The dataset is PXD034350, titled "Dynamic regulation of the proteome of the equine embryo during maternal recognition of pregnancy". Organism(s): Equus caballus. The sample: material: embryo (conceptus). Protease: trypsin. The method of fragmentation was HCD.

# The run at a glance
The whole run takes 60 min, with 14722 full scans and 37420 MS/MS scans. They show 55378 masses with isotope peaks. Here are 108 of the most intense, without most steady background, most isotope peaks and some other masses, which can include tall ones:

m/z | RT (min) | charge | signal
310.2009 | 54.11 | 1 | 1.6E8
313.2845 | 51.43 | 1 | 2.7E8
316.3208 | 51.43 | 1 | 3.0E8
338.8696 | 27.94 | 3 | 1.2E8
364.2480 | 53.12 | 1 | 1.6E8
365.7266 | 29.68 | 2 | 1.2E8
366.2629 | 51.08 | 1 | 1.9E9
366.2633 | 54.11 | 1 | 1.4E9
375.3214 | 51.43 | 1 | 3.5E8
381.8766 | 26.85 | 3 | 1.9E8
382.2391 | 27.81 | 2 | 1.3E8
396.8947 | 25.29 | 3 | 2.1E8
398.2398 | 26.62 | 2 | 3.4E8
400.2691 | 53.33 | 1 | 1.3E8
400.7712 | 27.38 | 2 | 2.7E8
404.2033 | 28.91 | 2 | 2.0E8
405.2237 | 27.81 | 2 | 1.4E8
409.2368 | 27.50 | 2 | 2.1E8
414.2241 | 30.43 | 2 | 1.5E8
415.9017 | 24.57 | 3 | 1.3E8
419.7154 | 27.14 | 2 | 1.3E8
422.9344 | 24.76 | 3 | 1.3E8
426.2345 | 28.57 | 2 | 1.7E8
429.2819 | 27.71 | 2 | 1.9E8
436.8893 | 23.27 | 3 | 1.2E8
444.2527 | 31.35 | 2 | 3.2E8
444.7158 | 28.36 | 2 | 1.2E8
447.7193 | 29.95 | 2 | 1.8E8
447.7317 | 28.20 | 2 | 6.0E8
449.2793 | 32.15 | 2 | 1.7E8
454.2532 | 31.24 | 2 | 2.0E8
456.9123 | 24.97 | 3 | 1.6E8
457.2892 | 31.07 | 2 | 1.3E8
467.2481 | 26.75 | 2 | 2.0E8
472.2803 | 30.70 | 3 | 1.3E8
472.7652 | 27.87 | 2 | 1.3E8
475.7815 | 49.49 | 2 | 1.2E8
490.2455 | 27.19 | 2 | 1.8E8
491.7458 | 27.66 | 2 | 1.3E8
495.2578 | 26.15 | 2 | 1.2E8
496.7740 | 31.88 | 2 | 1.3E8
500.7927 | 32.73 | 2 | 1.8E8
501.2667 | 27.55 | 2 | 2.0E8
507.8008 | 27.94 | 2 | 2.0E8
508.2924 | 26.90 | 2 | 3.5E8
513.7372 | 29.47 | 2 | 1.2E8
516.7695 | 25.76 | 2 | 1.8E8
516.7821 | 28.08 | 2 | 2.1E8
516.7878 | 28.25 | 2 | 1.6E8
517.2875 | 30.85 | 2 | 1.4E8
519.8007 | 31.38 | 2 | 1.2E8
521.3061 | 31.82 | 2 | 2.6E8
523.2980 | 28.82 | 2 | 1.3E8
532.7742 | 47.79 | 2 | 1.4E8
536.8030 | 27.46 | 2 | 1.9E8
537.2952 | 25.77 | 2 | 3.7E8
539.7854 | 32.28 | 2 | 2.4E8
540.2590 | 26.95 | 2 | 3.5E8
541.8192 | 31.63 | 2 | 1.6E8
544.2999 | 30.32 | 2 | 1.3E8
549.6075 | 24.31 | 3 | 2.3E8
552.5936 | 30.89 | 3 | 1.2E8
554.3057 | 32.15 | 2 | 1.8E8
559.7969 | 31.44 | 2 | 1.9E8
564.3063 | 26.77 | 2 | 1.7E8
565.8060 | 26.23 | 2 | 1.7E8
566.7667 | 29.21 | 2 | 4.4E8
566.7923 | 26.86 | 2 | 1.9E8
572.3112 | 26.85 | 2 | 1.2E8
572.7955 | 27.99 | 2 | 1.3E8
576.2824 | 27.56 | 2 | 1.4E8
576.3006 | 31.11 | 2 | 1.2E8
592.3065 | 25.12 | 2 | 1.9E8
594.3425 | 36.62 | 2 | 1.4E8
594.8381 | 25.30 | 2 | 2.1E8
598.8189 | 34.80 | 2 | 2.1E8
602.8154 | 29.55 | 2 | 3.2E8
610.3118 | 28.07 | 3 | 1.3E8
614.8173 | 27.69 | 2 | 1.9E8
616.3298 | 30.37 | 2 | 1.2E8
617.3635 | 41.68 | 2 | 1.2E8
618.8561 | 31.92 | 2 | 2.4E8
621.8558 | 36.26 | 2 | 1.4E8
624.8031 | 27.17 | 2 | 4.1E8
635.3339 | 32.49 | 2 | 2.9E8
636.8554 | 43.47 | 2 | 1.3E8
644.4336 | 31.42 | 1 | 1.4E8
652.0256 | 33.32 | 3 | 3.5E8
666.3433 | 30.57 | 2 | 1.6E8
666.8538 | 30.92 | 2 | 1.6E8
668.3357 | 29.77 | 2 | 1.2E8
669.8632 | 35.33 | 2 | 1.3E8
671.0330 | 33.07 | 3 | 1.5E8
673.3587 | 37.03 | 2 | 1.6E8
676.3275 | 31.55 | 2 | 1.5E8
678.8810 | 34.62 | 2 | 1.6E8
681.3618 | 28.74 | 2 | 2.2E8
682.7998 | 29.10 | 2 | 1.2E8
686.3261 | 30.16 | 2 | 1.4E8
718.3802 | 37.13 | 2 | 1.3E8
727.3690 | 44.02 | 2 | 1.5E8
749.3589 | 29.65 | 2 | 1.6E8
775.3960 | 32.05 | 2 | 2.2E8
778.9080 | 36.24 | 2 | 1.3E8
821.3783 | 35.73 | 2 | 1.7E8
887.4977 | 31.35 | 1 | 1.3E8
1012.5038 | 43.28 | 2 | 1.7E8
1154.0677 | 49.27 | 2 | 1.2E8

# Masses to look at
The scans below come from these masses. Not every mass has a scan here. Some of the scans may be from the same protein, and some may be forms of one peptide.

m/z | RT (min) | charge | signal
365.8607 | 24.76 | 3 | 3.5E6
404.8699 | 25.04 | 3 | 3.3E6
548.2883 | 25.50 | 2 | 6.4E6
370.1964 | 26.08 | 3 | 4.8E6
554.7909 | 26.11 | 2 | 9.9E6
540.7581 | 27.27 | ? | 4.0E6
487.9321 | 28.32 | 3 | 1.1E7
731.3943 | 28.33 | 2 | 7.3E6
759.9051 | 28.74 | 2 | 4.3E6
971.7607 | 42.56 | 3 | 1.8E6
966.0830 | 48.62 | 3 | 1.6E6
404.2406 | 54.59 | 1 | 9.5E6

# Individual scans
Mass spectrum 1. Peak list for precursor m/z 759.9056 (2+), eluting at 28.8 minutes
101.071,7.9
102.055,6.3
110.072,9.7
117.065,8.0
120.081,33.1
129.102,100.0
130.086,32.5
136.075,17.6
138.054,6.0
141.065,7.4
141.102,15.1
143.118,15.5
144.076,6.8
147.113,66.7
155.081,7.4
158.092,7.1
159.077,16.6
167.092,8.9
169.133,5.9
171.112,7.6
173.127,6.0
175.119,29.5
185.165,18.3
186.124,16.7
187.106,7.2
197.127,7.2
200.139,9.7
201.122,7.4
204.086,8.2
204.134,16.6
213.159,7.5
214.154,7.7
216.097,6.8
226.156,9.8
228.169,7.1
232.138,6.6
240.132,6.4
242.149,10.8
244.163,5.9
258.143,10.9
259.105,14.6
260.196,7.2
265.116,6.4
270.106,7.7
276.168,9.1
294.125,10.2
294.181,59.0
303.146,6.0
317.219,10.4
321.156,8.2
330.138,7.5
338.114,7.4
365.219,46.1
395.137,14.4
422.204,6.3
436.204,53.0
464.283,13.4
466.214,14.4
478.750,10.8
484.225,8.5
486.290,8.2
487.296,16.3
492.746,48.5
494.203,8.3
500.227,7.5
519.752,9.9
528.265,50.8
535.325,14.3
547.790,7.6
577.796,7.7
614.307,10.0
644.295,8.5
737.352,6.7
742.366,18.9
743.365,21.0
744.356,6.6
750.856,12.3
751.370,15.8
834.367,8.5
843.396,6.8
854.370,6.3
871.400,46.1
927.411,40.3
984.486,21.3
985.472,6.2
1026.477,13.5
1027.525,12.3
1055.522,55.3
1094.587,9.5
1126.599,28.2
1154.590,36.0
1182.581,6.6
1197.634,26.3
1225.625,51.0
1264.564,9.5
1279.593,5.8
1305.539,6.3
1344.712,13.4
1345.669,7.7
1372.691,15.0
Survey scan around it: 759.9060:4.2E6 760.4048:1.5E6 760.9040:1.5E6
Fragment ions: Q immonium at 101.071 | E immonium at 102.055 | a1+ at 117.065 | F immonium at 120.081 | y1-H2O+ at 129.102 | y1-NH3+ at 130.086 | AV-CO internal at 143.118 | y1+ at 147.113 | AV internal at 171.112 | AVA internal at 242.149 | b2+ at 259.105 | y2-H2O+ at 276.168 | y2+ at 294.181 | b3+ at 330.138 | y3+ at 365.219 | b7++ at 436.204 | y4+ at 464.283 | b8++ at 492.746 | b9-NH3++ at 519.752 | b9++ at 528.265 | y5+ at 535.325 | b10++ at 577.796 | b5+ at 614.307 | b6+ at 742.366 | b7-NH3+ at 854.370 | b7+ at 871.400 | b8+ at 984.486 | a9+ at 1027.525 | b9+ at 1055.522 | a10+ at 1126.599 | b10+ at 1154.590 | a11+ at 1197.634 | b11+ at 1225.625 | b12+ at 1372.691
Putative peptide: (+57.02)-SNAQRQEIAVAFK
Confidence: likely, 65%
Not ruled out: none close

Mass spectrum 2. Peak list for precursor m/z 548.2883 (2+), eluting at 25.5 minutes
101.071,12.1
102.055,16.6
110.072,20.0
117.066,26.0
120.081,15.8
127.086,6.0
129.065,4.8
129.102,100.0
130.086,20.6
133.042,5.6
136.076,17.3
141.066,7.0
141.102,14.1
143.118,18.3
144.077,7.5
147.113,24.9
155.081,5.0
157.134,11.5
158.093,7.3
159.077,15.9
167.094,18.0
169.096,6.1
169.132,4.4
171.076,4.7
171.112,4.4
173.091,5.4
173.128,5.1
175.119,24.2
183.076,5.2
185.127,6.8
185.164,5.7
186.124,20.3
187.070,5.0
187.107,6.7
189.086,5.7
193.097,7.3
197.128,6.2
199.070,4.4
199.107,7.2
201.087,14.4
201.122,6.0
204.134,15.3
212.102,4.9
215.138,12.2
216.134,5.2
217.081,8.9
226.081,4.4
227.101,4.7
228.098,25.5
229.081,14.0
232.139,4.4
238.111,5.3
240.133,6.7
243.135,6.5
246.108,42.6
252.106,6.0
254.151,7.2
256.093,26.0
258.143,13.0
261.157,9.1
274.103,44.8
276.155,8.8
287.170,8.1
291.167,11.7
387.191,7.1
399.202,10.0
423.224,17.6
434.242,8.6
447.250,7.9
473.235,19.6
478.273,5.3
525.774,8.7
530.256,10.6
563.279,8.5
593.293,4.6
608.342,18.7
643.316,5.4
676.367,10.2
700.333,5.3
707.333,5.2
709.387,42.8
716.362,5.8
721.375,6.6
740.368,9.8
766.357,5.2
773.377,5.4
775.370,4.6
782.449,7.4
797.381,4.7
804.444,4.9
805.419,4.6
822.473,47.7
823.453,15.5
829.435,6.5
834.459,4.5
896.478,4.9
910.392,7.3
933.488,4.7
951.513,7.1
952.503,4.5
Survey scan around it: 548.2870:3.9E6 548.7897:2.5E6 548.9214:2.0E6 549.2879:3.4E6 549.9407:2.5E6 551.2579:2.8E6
Fragment ions: E immonium at 102.055 | a1+ at 117.066 | F immonium at 120.081 | y1-H2O+ at 129.102 | y1-NH3+ at 130.086 | y1+ at 147.113 | a2+ at 246.108 | b2-H2O+ at 256.093 | y2-H2O+ at 258.143 | b2+ at 274.103 | y2+ at 276.155 | TGK internal at 287.170 | b3+ at 387.191 | y3+ at 423.224 | TGKF internal at 434.242 | y5+ at 608.342 | y6+ at 709.387 | y7+ at 822.473 | y8+ at 951.513
Putative peptide: (+57.02)-SELTGKFEK
Confidence: likely, 75%
Not ruled out: SE(+57.02)LTGKFEK (long shot, 10%)
The site of the modification is ambiguous.

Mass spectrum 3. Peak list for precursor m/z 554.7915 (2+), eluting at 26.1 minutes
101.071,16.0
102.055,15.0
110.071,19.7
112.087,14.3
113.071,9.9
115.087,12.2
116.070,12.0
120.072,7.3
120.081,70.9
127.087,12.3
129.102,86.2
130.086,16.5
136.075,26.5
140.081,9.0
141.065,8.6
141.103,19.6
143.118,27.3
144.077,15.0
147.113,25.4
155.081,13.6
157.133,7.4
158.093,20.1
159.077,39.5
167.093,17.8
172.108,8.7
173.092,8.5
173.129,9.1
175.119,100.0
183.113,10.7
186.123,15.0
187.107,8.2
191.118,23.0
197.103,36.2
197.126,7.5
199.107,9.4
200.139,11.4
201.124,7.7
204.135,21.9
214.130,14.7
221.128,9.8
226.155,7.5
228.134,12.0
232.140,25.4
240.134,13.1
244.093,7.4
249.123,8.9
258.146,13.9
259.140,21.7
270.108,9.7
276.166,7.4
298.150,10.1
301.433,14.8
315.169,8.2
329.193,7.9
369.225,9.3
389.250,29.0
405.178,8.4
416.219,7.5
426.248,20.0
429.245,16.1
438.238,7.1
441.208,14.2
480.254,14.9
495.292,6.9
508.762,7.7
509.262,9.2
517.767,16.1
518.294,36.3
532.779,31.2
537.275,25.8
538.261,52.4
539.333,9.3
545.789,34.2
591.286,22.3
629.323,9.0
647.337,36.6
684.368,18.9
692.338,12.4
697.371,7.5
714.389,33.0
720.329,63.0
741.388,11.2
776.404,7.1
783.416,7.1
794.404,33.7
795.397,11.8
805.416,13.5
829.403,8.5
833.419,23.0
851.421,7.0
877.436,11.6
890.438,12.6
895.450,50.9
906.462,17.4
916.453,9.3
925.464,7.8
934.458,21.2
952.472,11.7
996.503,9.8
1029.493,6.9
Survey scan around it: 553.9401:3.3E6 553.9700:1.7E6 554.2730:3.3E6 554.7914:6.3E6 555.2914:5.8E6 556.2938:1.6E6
Fragment ions: E immonium at 102.055 | R-NH3 immonium at 112.087 | F immonium at 120.081 | y1-NH3+ at 158.093 | y1+ at 175.119 | b2-NH3+ at 197.103 | b2+ at 214.130 | y2-NH3+ at 259.140 | y2+ at 276.166 | b3-NH3+ at 298.150 | y5-H2O++ at 315.169 | y3+ at 389.250 | y8-NH3++ at 517.767 | y4+ at 518.294 | prec-H2O++ at 545.789 | b5+ at 591.286 | y5-H2O+ at 629.323 | y5+ at 647.337 | a6+ at 692.338 | b6+ at 720.329 | y6-H2O+ at 776.404 | y6+ at 794.404 | a7+ at 805.416 | b7+ at 833.419 | y7-H2O+ at 877.436 | y7+ at 895.450 | a8+ at 906.462 | b8-H2O+ at 916.453 | b8+ at 934.458
Putative peptide: GRTFEEITR
Confidence: near certain, 99%
Not ruled out: none close

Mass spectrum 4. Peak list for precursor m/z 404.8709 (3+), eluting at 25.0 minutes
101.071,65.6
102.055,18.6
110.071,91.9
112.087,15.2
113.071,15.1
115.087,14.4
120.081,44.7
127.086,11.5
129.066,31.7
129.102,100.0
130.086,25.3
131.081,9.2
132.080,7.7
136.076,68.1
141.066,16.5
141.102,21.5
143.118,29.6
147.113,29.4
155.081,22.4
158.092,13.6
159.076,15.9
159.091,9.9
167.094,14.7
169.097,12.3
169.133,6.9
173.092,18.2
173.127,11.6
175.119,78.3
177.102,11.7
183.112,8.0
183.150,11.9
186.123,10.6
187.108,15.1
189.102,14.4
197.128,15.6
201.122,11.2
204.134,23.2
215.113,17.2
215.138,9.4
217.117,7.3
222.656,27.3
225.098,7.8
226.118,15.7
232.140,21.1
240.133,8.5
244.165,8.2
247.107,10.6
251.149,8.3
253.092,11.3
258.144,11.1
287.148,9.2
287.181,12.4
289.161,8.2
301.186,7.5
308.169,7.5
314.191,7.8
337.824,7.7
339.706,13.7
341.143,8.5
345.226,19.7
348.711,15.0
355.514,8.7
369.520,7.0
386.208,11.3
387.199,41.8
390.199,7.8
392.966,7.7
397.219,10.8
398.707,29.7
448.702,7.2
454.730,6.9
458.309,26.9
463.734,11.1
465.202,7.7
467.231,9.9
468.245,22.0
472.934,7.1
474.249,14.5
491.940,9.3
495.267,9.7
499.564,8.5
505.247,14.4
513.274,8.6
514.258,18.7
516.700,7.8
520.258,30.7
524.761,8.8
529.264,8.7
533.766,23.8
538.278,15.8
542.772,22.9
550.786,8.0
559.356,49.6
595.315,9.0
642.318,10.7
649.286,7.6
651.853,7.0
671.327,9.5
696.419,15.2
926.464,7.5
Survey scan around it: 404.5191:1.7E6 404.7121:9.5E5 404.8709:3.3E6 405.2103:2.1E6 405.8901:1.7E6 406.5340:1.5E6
Fragment ions: no ion series assigned
Putative peptide: no peptide assigned

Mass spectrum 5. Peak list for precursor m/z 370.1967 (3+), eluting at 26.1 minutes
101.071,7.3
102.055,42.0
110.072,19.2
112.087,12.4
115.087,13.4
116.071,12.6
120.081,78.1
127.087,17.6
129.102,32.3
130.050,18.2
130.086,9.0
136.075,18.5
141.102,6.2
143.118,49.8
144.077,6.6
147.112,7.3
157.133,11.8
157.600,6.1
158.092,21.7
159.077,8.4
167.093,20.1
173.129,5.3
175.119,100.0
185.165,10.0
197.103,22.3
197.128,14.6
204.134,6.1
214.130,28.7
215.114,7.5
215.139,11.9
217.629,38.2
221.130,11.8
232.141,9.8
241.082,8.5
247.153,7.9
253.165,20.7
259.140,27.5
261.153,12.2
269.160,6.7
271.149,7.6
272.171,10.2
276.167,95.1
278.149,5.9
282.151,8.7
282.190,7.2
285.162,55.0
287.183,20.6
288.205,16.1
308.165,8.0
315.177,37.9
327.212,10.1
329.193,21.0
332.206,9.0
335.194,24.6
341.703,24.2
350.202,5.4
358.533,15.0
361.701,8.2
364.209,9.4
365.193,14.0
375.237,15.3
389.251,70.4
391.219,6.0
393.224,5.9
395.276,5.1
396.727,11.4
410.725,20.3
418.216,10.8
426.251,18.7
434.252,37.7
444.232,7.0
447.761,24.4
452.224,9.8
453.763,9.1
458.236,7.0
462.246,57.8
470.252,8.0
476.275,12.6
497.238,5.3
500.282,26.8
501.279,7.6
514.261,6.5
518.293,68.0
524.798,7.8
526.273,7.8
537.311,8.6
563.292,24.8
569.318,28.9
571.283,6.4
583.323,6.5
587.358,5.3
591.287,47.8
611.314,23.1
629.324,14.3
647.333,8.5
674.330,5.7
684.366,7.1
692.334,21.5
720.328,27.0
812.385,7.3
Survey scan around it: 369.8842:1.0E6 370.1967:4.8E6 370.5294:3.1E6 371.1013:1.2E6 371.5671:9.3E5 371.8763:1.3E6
The same neutral mass as scan 3, at another charge and at about the same time. Shared peaks include scan 3's b2+, b5+, b6+, y1+, y2+, y3+, y4+ and y5+.
Fragment ions: E immonium at 102.055 | R-NH3 immonium at 112.087 | F immonium at 120.081 | b3++ at 158.092 | y1+ at 175.119 | b2-NH3+ at 197.103 | IT-H2O internal at 197.128 | b2+ at 214.130 | IT internal at 215.139 | y2-NH3+ at 259.140 | y2+ at 276.167 | a3+ at 287.183 | b3+ at 315.177 | y3+ at 389.251 | a4+ at 434.252 | b4-H2O+ at 444.232 | b4+ at 462.246 | y4-H2O+ at 500.282 | y4+ at 518.293 | a5+ at 563.292 | b5+ at 591.287 | y5-H2O+ at 629.324 | y5+ at 647.333 | a6+ at 692.334 | b6+ at 720.328
Putative peptide: GRTFEEITR
Confidence: near certain, 99%
Not ruled out: none close

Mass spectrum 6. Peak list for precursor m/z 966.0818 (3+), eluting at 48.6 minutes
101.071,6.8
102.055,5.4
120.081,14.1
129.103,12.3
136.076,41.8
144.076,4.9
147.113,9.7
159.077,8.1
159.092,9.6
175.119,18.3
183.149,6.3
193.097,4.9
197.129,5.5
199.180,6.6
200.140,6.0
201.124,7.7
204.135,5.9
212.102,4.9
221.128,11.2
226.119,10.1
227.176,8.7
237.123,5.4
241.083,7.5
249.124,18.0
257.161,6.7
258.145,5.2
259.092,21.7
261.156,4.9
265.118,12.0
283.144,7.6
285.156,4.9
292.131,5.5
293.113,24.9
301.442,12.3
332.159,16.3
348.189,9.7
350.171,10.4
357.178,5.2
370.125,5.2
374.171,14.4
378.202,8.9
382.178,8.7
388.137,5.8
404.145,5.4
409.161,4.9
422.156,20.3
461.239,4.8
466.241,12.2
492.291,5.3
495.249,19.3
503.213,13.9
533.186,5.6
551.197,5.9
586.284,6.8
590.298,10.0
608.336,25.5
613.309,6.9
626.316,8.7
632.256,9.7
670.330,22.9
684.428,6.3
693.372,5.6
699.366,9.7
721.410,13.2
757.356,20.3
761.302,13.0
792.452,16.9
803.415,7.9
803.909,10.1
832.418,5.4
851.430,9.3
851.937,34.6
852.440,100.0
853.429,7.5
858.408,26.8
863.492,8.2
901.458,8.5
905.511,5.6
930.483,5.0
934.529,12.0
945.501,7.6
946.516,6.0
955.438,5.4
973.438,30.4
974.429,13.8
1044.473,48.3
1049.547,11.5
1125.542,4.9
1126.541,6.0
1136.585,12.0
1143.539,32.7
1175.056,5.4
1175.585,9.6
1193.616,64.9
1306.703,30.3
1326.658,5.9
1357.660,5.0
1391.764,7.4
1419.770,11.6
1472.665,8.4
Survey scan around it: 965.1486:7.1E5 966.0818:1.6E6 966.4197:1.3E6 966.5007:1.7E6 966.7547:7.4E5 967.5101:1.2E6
Fragment ions: Q immonium at 101.071 | E immonium at 102.055 | F immonium at 120.081 | Y immonium at 136.076 | y1+ at 175.119 | b2-H2O+ at 193.097 | SGF internal at 292.131 | NLE internal at 357.178 | EEE-H2O internal at 370.125 | b3+ at 374.171 | EEE internal at 388.137 | YEE-H2O internal at 404.145 | YEE internal at 422.156 | y3+ at 466.241 | b4+ at 503.213 | YEEE internal at 551.197 | y4+ at 613.309 | b5+ at 632.256 | y5+ at 670.330 | y6+ at 757.356 | b6+ at 761.302 | y7+ at 858.408 | y8+ at 973.438 | y9+ at 1044.473 | y10-H2O+ at 1125.542 | y10-H2O+ isotope at 1126.541 | y10+ at 1143.539 | y13+ at 1472.665
Putative peptide: (-17.03)-QVYEEEYGSNLEDDVVADTSGFYQR
Confidence: near certain, 99%
Not ruled out: none close

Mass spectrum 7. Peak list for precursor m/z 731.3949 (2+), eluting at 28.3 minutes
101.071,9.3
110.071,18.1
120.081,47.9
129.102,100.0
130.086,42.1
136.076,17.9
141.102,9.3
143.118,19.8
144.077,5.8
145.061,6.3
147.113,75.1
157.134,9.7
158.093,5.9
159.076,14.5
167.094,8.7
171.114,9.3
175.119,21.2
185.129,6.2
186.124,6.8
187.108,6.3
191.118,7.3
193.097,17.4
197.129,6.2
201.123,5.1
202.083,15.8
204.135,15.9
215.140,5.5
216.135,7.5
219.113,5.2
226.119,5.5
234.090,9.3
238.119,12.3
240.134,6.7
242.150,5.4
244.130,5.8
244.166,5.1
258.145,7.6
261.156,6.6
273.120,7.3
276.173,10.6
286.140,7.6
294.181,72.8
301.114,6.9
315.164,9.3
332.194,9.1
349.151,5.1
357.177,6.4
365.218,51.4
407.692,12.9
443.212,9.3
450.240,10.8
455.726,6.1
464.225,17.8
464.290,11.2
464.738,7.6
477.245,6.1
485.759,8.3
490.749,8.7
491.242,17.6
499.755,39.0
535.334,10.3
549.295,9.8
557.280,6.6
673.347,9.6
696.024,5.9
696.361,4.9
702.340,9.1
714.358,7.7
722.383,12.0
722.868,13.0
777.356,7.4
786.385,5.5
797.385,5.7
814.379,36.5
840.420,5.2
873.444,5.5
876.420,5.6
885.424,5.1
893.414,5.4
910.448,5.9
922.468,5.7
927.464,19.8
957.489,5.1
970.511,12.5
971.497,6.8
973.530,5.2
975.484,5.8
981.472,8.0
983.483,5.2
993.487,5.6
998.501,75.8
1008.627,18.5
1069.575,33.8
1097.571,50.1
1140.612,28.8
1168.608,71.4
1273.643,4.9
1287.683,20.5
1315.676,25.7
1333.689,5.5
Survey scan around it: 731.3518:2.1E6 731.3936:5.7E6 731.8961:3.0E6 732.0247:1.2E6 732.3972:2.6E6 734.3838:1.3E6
Fragment ions: Q immonium at 101.071 | F immonium at 120.081 | y1-H2O+ at 129.102 | y1-NH3+ at 130.086 | AV-CO internal at 143.118 | y1+ at 147.113 | IA-CO internal at 157.134 | AV internal at 171.114 | IA internal at 185.129 | AF-CO internal at 191.118 | b2+ at 202.083 | AF internal at 219.113 | AVA internal at 242.150 | b3+ at 273.120 | y2-H2O+ at 276.173 | y2+ at 294.181 | y3+ at 365.218 | b7++ at 407.692 | b8-NH3++ at 455.726 | y4+ at 464.290 | b9-H2O++ at 490.749 | b9-NH3++ at 491.242 | b9++ at 499.755 | b10++ at 549.295 | b5+ at 557.280 | prec-H2O++ at 722.383 | a7+ at 786.385 | b7+ at 814.379 | b8+ at 927.464 | a9+ at 970.511 | b9-NH3+ at 981.472 | b9+ at 998.501 | a10+ at 1069.575 | b10+ at 1097.571 | a11+ at 1140.612 | b11+ at 1168.608 | a12+ at 1287.683 | b12+ at 1315.676
Putative peptide: SNAQRQEIAVAFK
Confidence: near certain, 99%
Not ruled out: none close

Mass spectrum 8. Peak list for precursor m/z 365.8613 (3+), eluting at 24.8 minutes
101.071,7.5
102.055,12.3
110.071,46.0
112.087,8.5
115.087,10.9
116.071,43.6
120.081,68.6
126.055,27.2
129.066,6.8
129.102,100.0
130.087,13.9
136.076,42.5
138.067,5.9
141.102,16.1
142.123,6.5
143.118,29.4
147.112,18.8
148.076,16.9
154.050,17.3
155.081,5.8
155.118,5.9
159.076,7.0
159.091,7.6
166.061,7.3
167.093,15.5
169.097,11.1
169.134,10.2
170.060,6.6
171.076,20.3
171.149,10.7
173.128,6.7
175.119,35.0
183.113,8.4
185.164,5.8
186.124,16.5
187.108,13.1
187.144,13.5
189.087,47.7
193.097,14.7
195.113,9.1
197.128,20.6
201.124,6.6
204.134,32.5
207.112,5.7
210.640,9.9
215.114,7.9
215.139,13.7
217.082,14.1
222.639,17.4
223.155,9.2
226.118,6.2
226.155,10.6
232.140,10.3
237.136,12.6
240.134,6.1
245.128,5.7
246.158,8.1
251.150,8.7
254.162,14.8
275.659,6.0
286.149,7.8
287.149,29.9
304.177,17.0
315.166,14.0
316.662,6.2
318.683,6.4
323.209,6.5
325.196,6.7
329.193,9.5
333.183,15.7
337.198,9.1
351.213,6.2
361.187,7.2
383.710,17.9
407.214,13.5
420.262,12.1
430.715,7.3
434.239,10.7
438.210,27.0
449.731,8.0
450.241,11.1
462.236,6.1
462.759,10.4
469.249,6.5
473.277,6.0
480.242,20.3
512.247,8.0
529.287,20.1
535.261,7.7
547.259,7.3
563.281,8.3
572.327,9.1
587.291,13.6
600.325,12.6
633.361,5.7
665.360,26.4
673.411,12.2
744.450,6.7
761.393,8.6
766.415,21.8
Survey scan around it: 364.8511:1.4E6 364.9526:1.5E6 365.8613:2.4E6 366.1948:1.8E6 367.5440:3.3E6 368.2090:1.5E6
Fragment ions: E immonium at 102.055 | F immonium at 120.081 | y1-H2O+ at 129.102 | y1-NH3+ at 130.087 | y1+ at 147.112 | y2++ at 167.093 | a2+ at 189.087 | b2+ at 217.082 | y2-H2O+ at 315.166 | y2+ at 333.183 | y6++ at 383.710 | TGKF internal at 434.239 | y3-H2O+ at 462.236 | y3+ at 480.242 | y5+ at 665.360 | y6+ at 766.415
Putative peptide: SELTGKFE(+57.02)K
Confidence: likely, 75%
Not ruled out: none close

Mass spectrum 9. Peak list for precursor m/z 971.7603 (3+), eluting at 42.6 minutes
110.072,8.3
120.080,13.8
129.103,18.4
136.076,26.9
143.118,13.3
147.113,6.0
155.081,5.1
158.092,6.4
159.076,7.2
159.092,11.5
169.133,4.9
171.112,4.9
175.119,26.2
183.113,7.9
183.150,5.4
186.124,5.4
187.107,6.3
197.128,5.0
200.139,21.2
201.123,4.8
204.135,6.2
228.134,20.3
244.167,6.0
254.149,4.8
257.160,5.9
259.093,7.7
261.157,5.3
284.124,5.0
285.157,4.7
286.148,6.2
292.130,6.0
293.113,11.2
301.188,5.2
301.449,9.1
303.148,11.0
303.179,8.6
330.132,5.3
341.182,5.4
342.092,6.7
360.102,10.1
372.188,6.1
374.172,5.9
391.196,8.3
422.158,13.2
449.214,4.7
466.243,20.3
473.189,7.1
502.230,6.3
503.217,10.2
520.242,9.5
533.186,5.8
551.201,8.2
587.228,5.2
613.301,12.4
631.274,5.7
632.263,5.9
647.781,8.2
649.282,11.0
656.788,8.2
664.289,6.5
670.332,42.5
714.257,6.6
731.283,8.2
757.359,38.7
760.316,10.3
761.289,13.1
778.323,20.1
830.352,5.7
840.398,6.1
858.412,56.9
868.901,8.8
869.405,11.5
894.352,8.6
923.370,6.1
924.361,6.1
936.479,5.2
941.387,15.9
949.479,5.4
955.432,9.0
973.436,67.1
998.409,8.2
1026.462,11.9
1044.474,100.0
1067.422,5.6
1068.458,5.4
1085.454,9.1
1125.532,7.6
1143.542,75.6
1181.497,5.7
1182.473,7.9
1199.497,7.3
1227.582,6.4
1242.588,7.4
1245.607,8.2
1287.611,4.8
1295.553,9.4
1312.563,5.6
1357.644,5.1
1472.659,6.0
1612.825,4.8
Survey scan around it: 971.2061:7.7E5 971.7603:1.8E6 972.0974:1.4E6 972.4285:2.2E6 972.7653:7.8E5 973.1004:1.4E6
Compared with scan 6, this peptide measures about 17.04 Da heavier. The peaks in common include that scan's y4+, y5+, y6+, y7+, y8+, y9+, y10+ and y13+. Shifted by that mass: scan 6's b3+ to 391.196, b4+ to 520.242, b5+ to 649.282, b6+ to 778.323.
Fragment ions: F immonium at 120.080 | Y immonium at 136.076 | VA-CO internal at 143.118 | y1-NH3+ at 158.092 | VA internal at 171.112 | y1+ at 175.119 | a2+ at 200.139 | b2+ at 228.134 | EE internal at 259.093 | y2-NH3+ at 286.148 | YQ internal at 292.130 | YE internal at 293.113 | y2+ at 303.179 | EDD-H2O internal at 342.092 | EDD internal at 360.102 | GSNL internal at 372.188 | b3-NH3+ at 374.172 | b3+ at 391.196 | YEE internal at 422.158 | y3-NH3+ at 449.214 | y3+ at 466.243 | LEDD internal at 473.189 | b4-H2O+ at 502.230 | b4-NH3+ at 503.217 | b4+ at 520.242 | YEEE internal at 551.201 | y4+ at 613.301 | b5-H2O+ at 631.274 | b5-NH3+ at 632.263 | b5+ at 649.282 | y5+ at 670.332 | y6+ at 757.359 | b6-H2O+ at 760.316 | b6-NH3+ at 761.289 | b6+ at 778.323 | y7-H2O+ at 840.398 | y7+ at 858.412 | b7-H2O+ at 923.370 | b7-NH3+ at 924.361 | b7+ at 941.387 | y8-H2O+ at 955.432 | y8+ at 973.436 | b8+ at 998.409 | y9-H2O+ at 1026.462 | y9+ at 1044.474 | b9-H2O+ at 1067.422 | y19++ at 1068.458 | b9+ at 1085.454 | y10-H2O+ at 1125.532 | y10+ at 1143.542 | b10-NH3+ at 1182.473 | b10+ at 1199.497 | y11+ at 1242.588 | b11-NH3+ at 1295.553 | b11+ at 1312.563 | y12+ at 1357.644 | y13+ at 1472.659
Putative peptide: QVYEEEYGSNLEDDVVADTSGFYQR
Confidence: near certain, 99%
Not ruled out: none close

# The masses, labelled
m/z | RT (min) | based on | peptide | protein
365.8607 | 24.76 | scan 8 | SELTGKFE(+57.02)K (uncertain) | ANXA5, if the peptide is right
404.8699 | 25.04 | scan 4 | unlabelled | -
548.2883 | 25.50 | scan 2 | (+57.02)-SELTGKFEK (site uncertain) | ANXA5
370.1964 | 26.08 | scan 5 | GRTFEEITR | SLC2A3
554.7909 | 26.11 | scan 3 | GRTFEEITR | SLC2A3
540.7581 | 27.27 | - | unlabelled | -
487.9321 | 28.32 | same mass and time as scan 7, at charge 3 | SNAQRQEIAVAFK | ANXA5
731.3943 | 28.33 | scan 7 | SNAQRQEIAVAFK | ANXA5
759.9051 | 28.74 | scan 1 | (+57.02)-SNAQRQEIAVAFK (uncertain) | ANXA5, if the peptide is right
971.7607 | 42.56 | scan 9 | QVYEEEYGSNLEDDVVADTSGFYQR | ANXA5
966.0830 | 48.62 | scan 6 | (-17.03)-QVYEEEYGSNLEDDVVADTSGFYQR | ANXA5
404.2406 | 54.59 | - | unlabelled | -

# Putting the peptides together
- Scans 2, 6, 7 and 9: 3 peptides of Annexin (ANXA5, A0A3Q2I5B6). These scans cover residues 75-87, 100-108 and 156-180 of its 350 residues. Scans 1 and 8 may belong here too.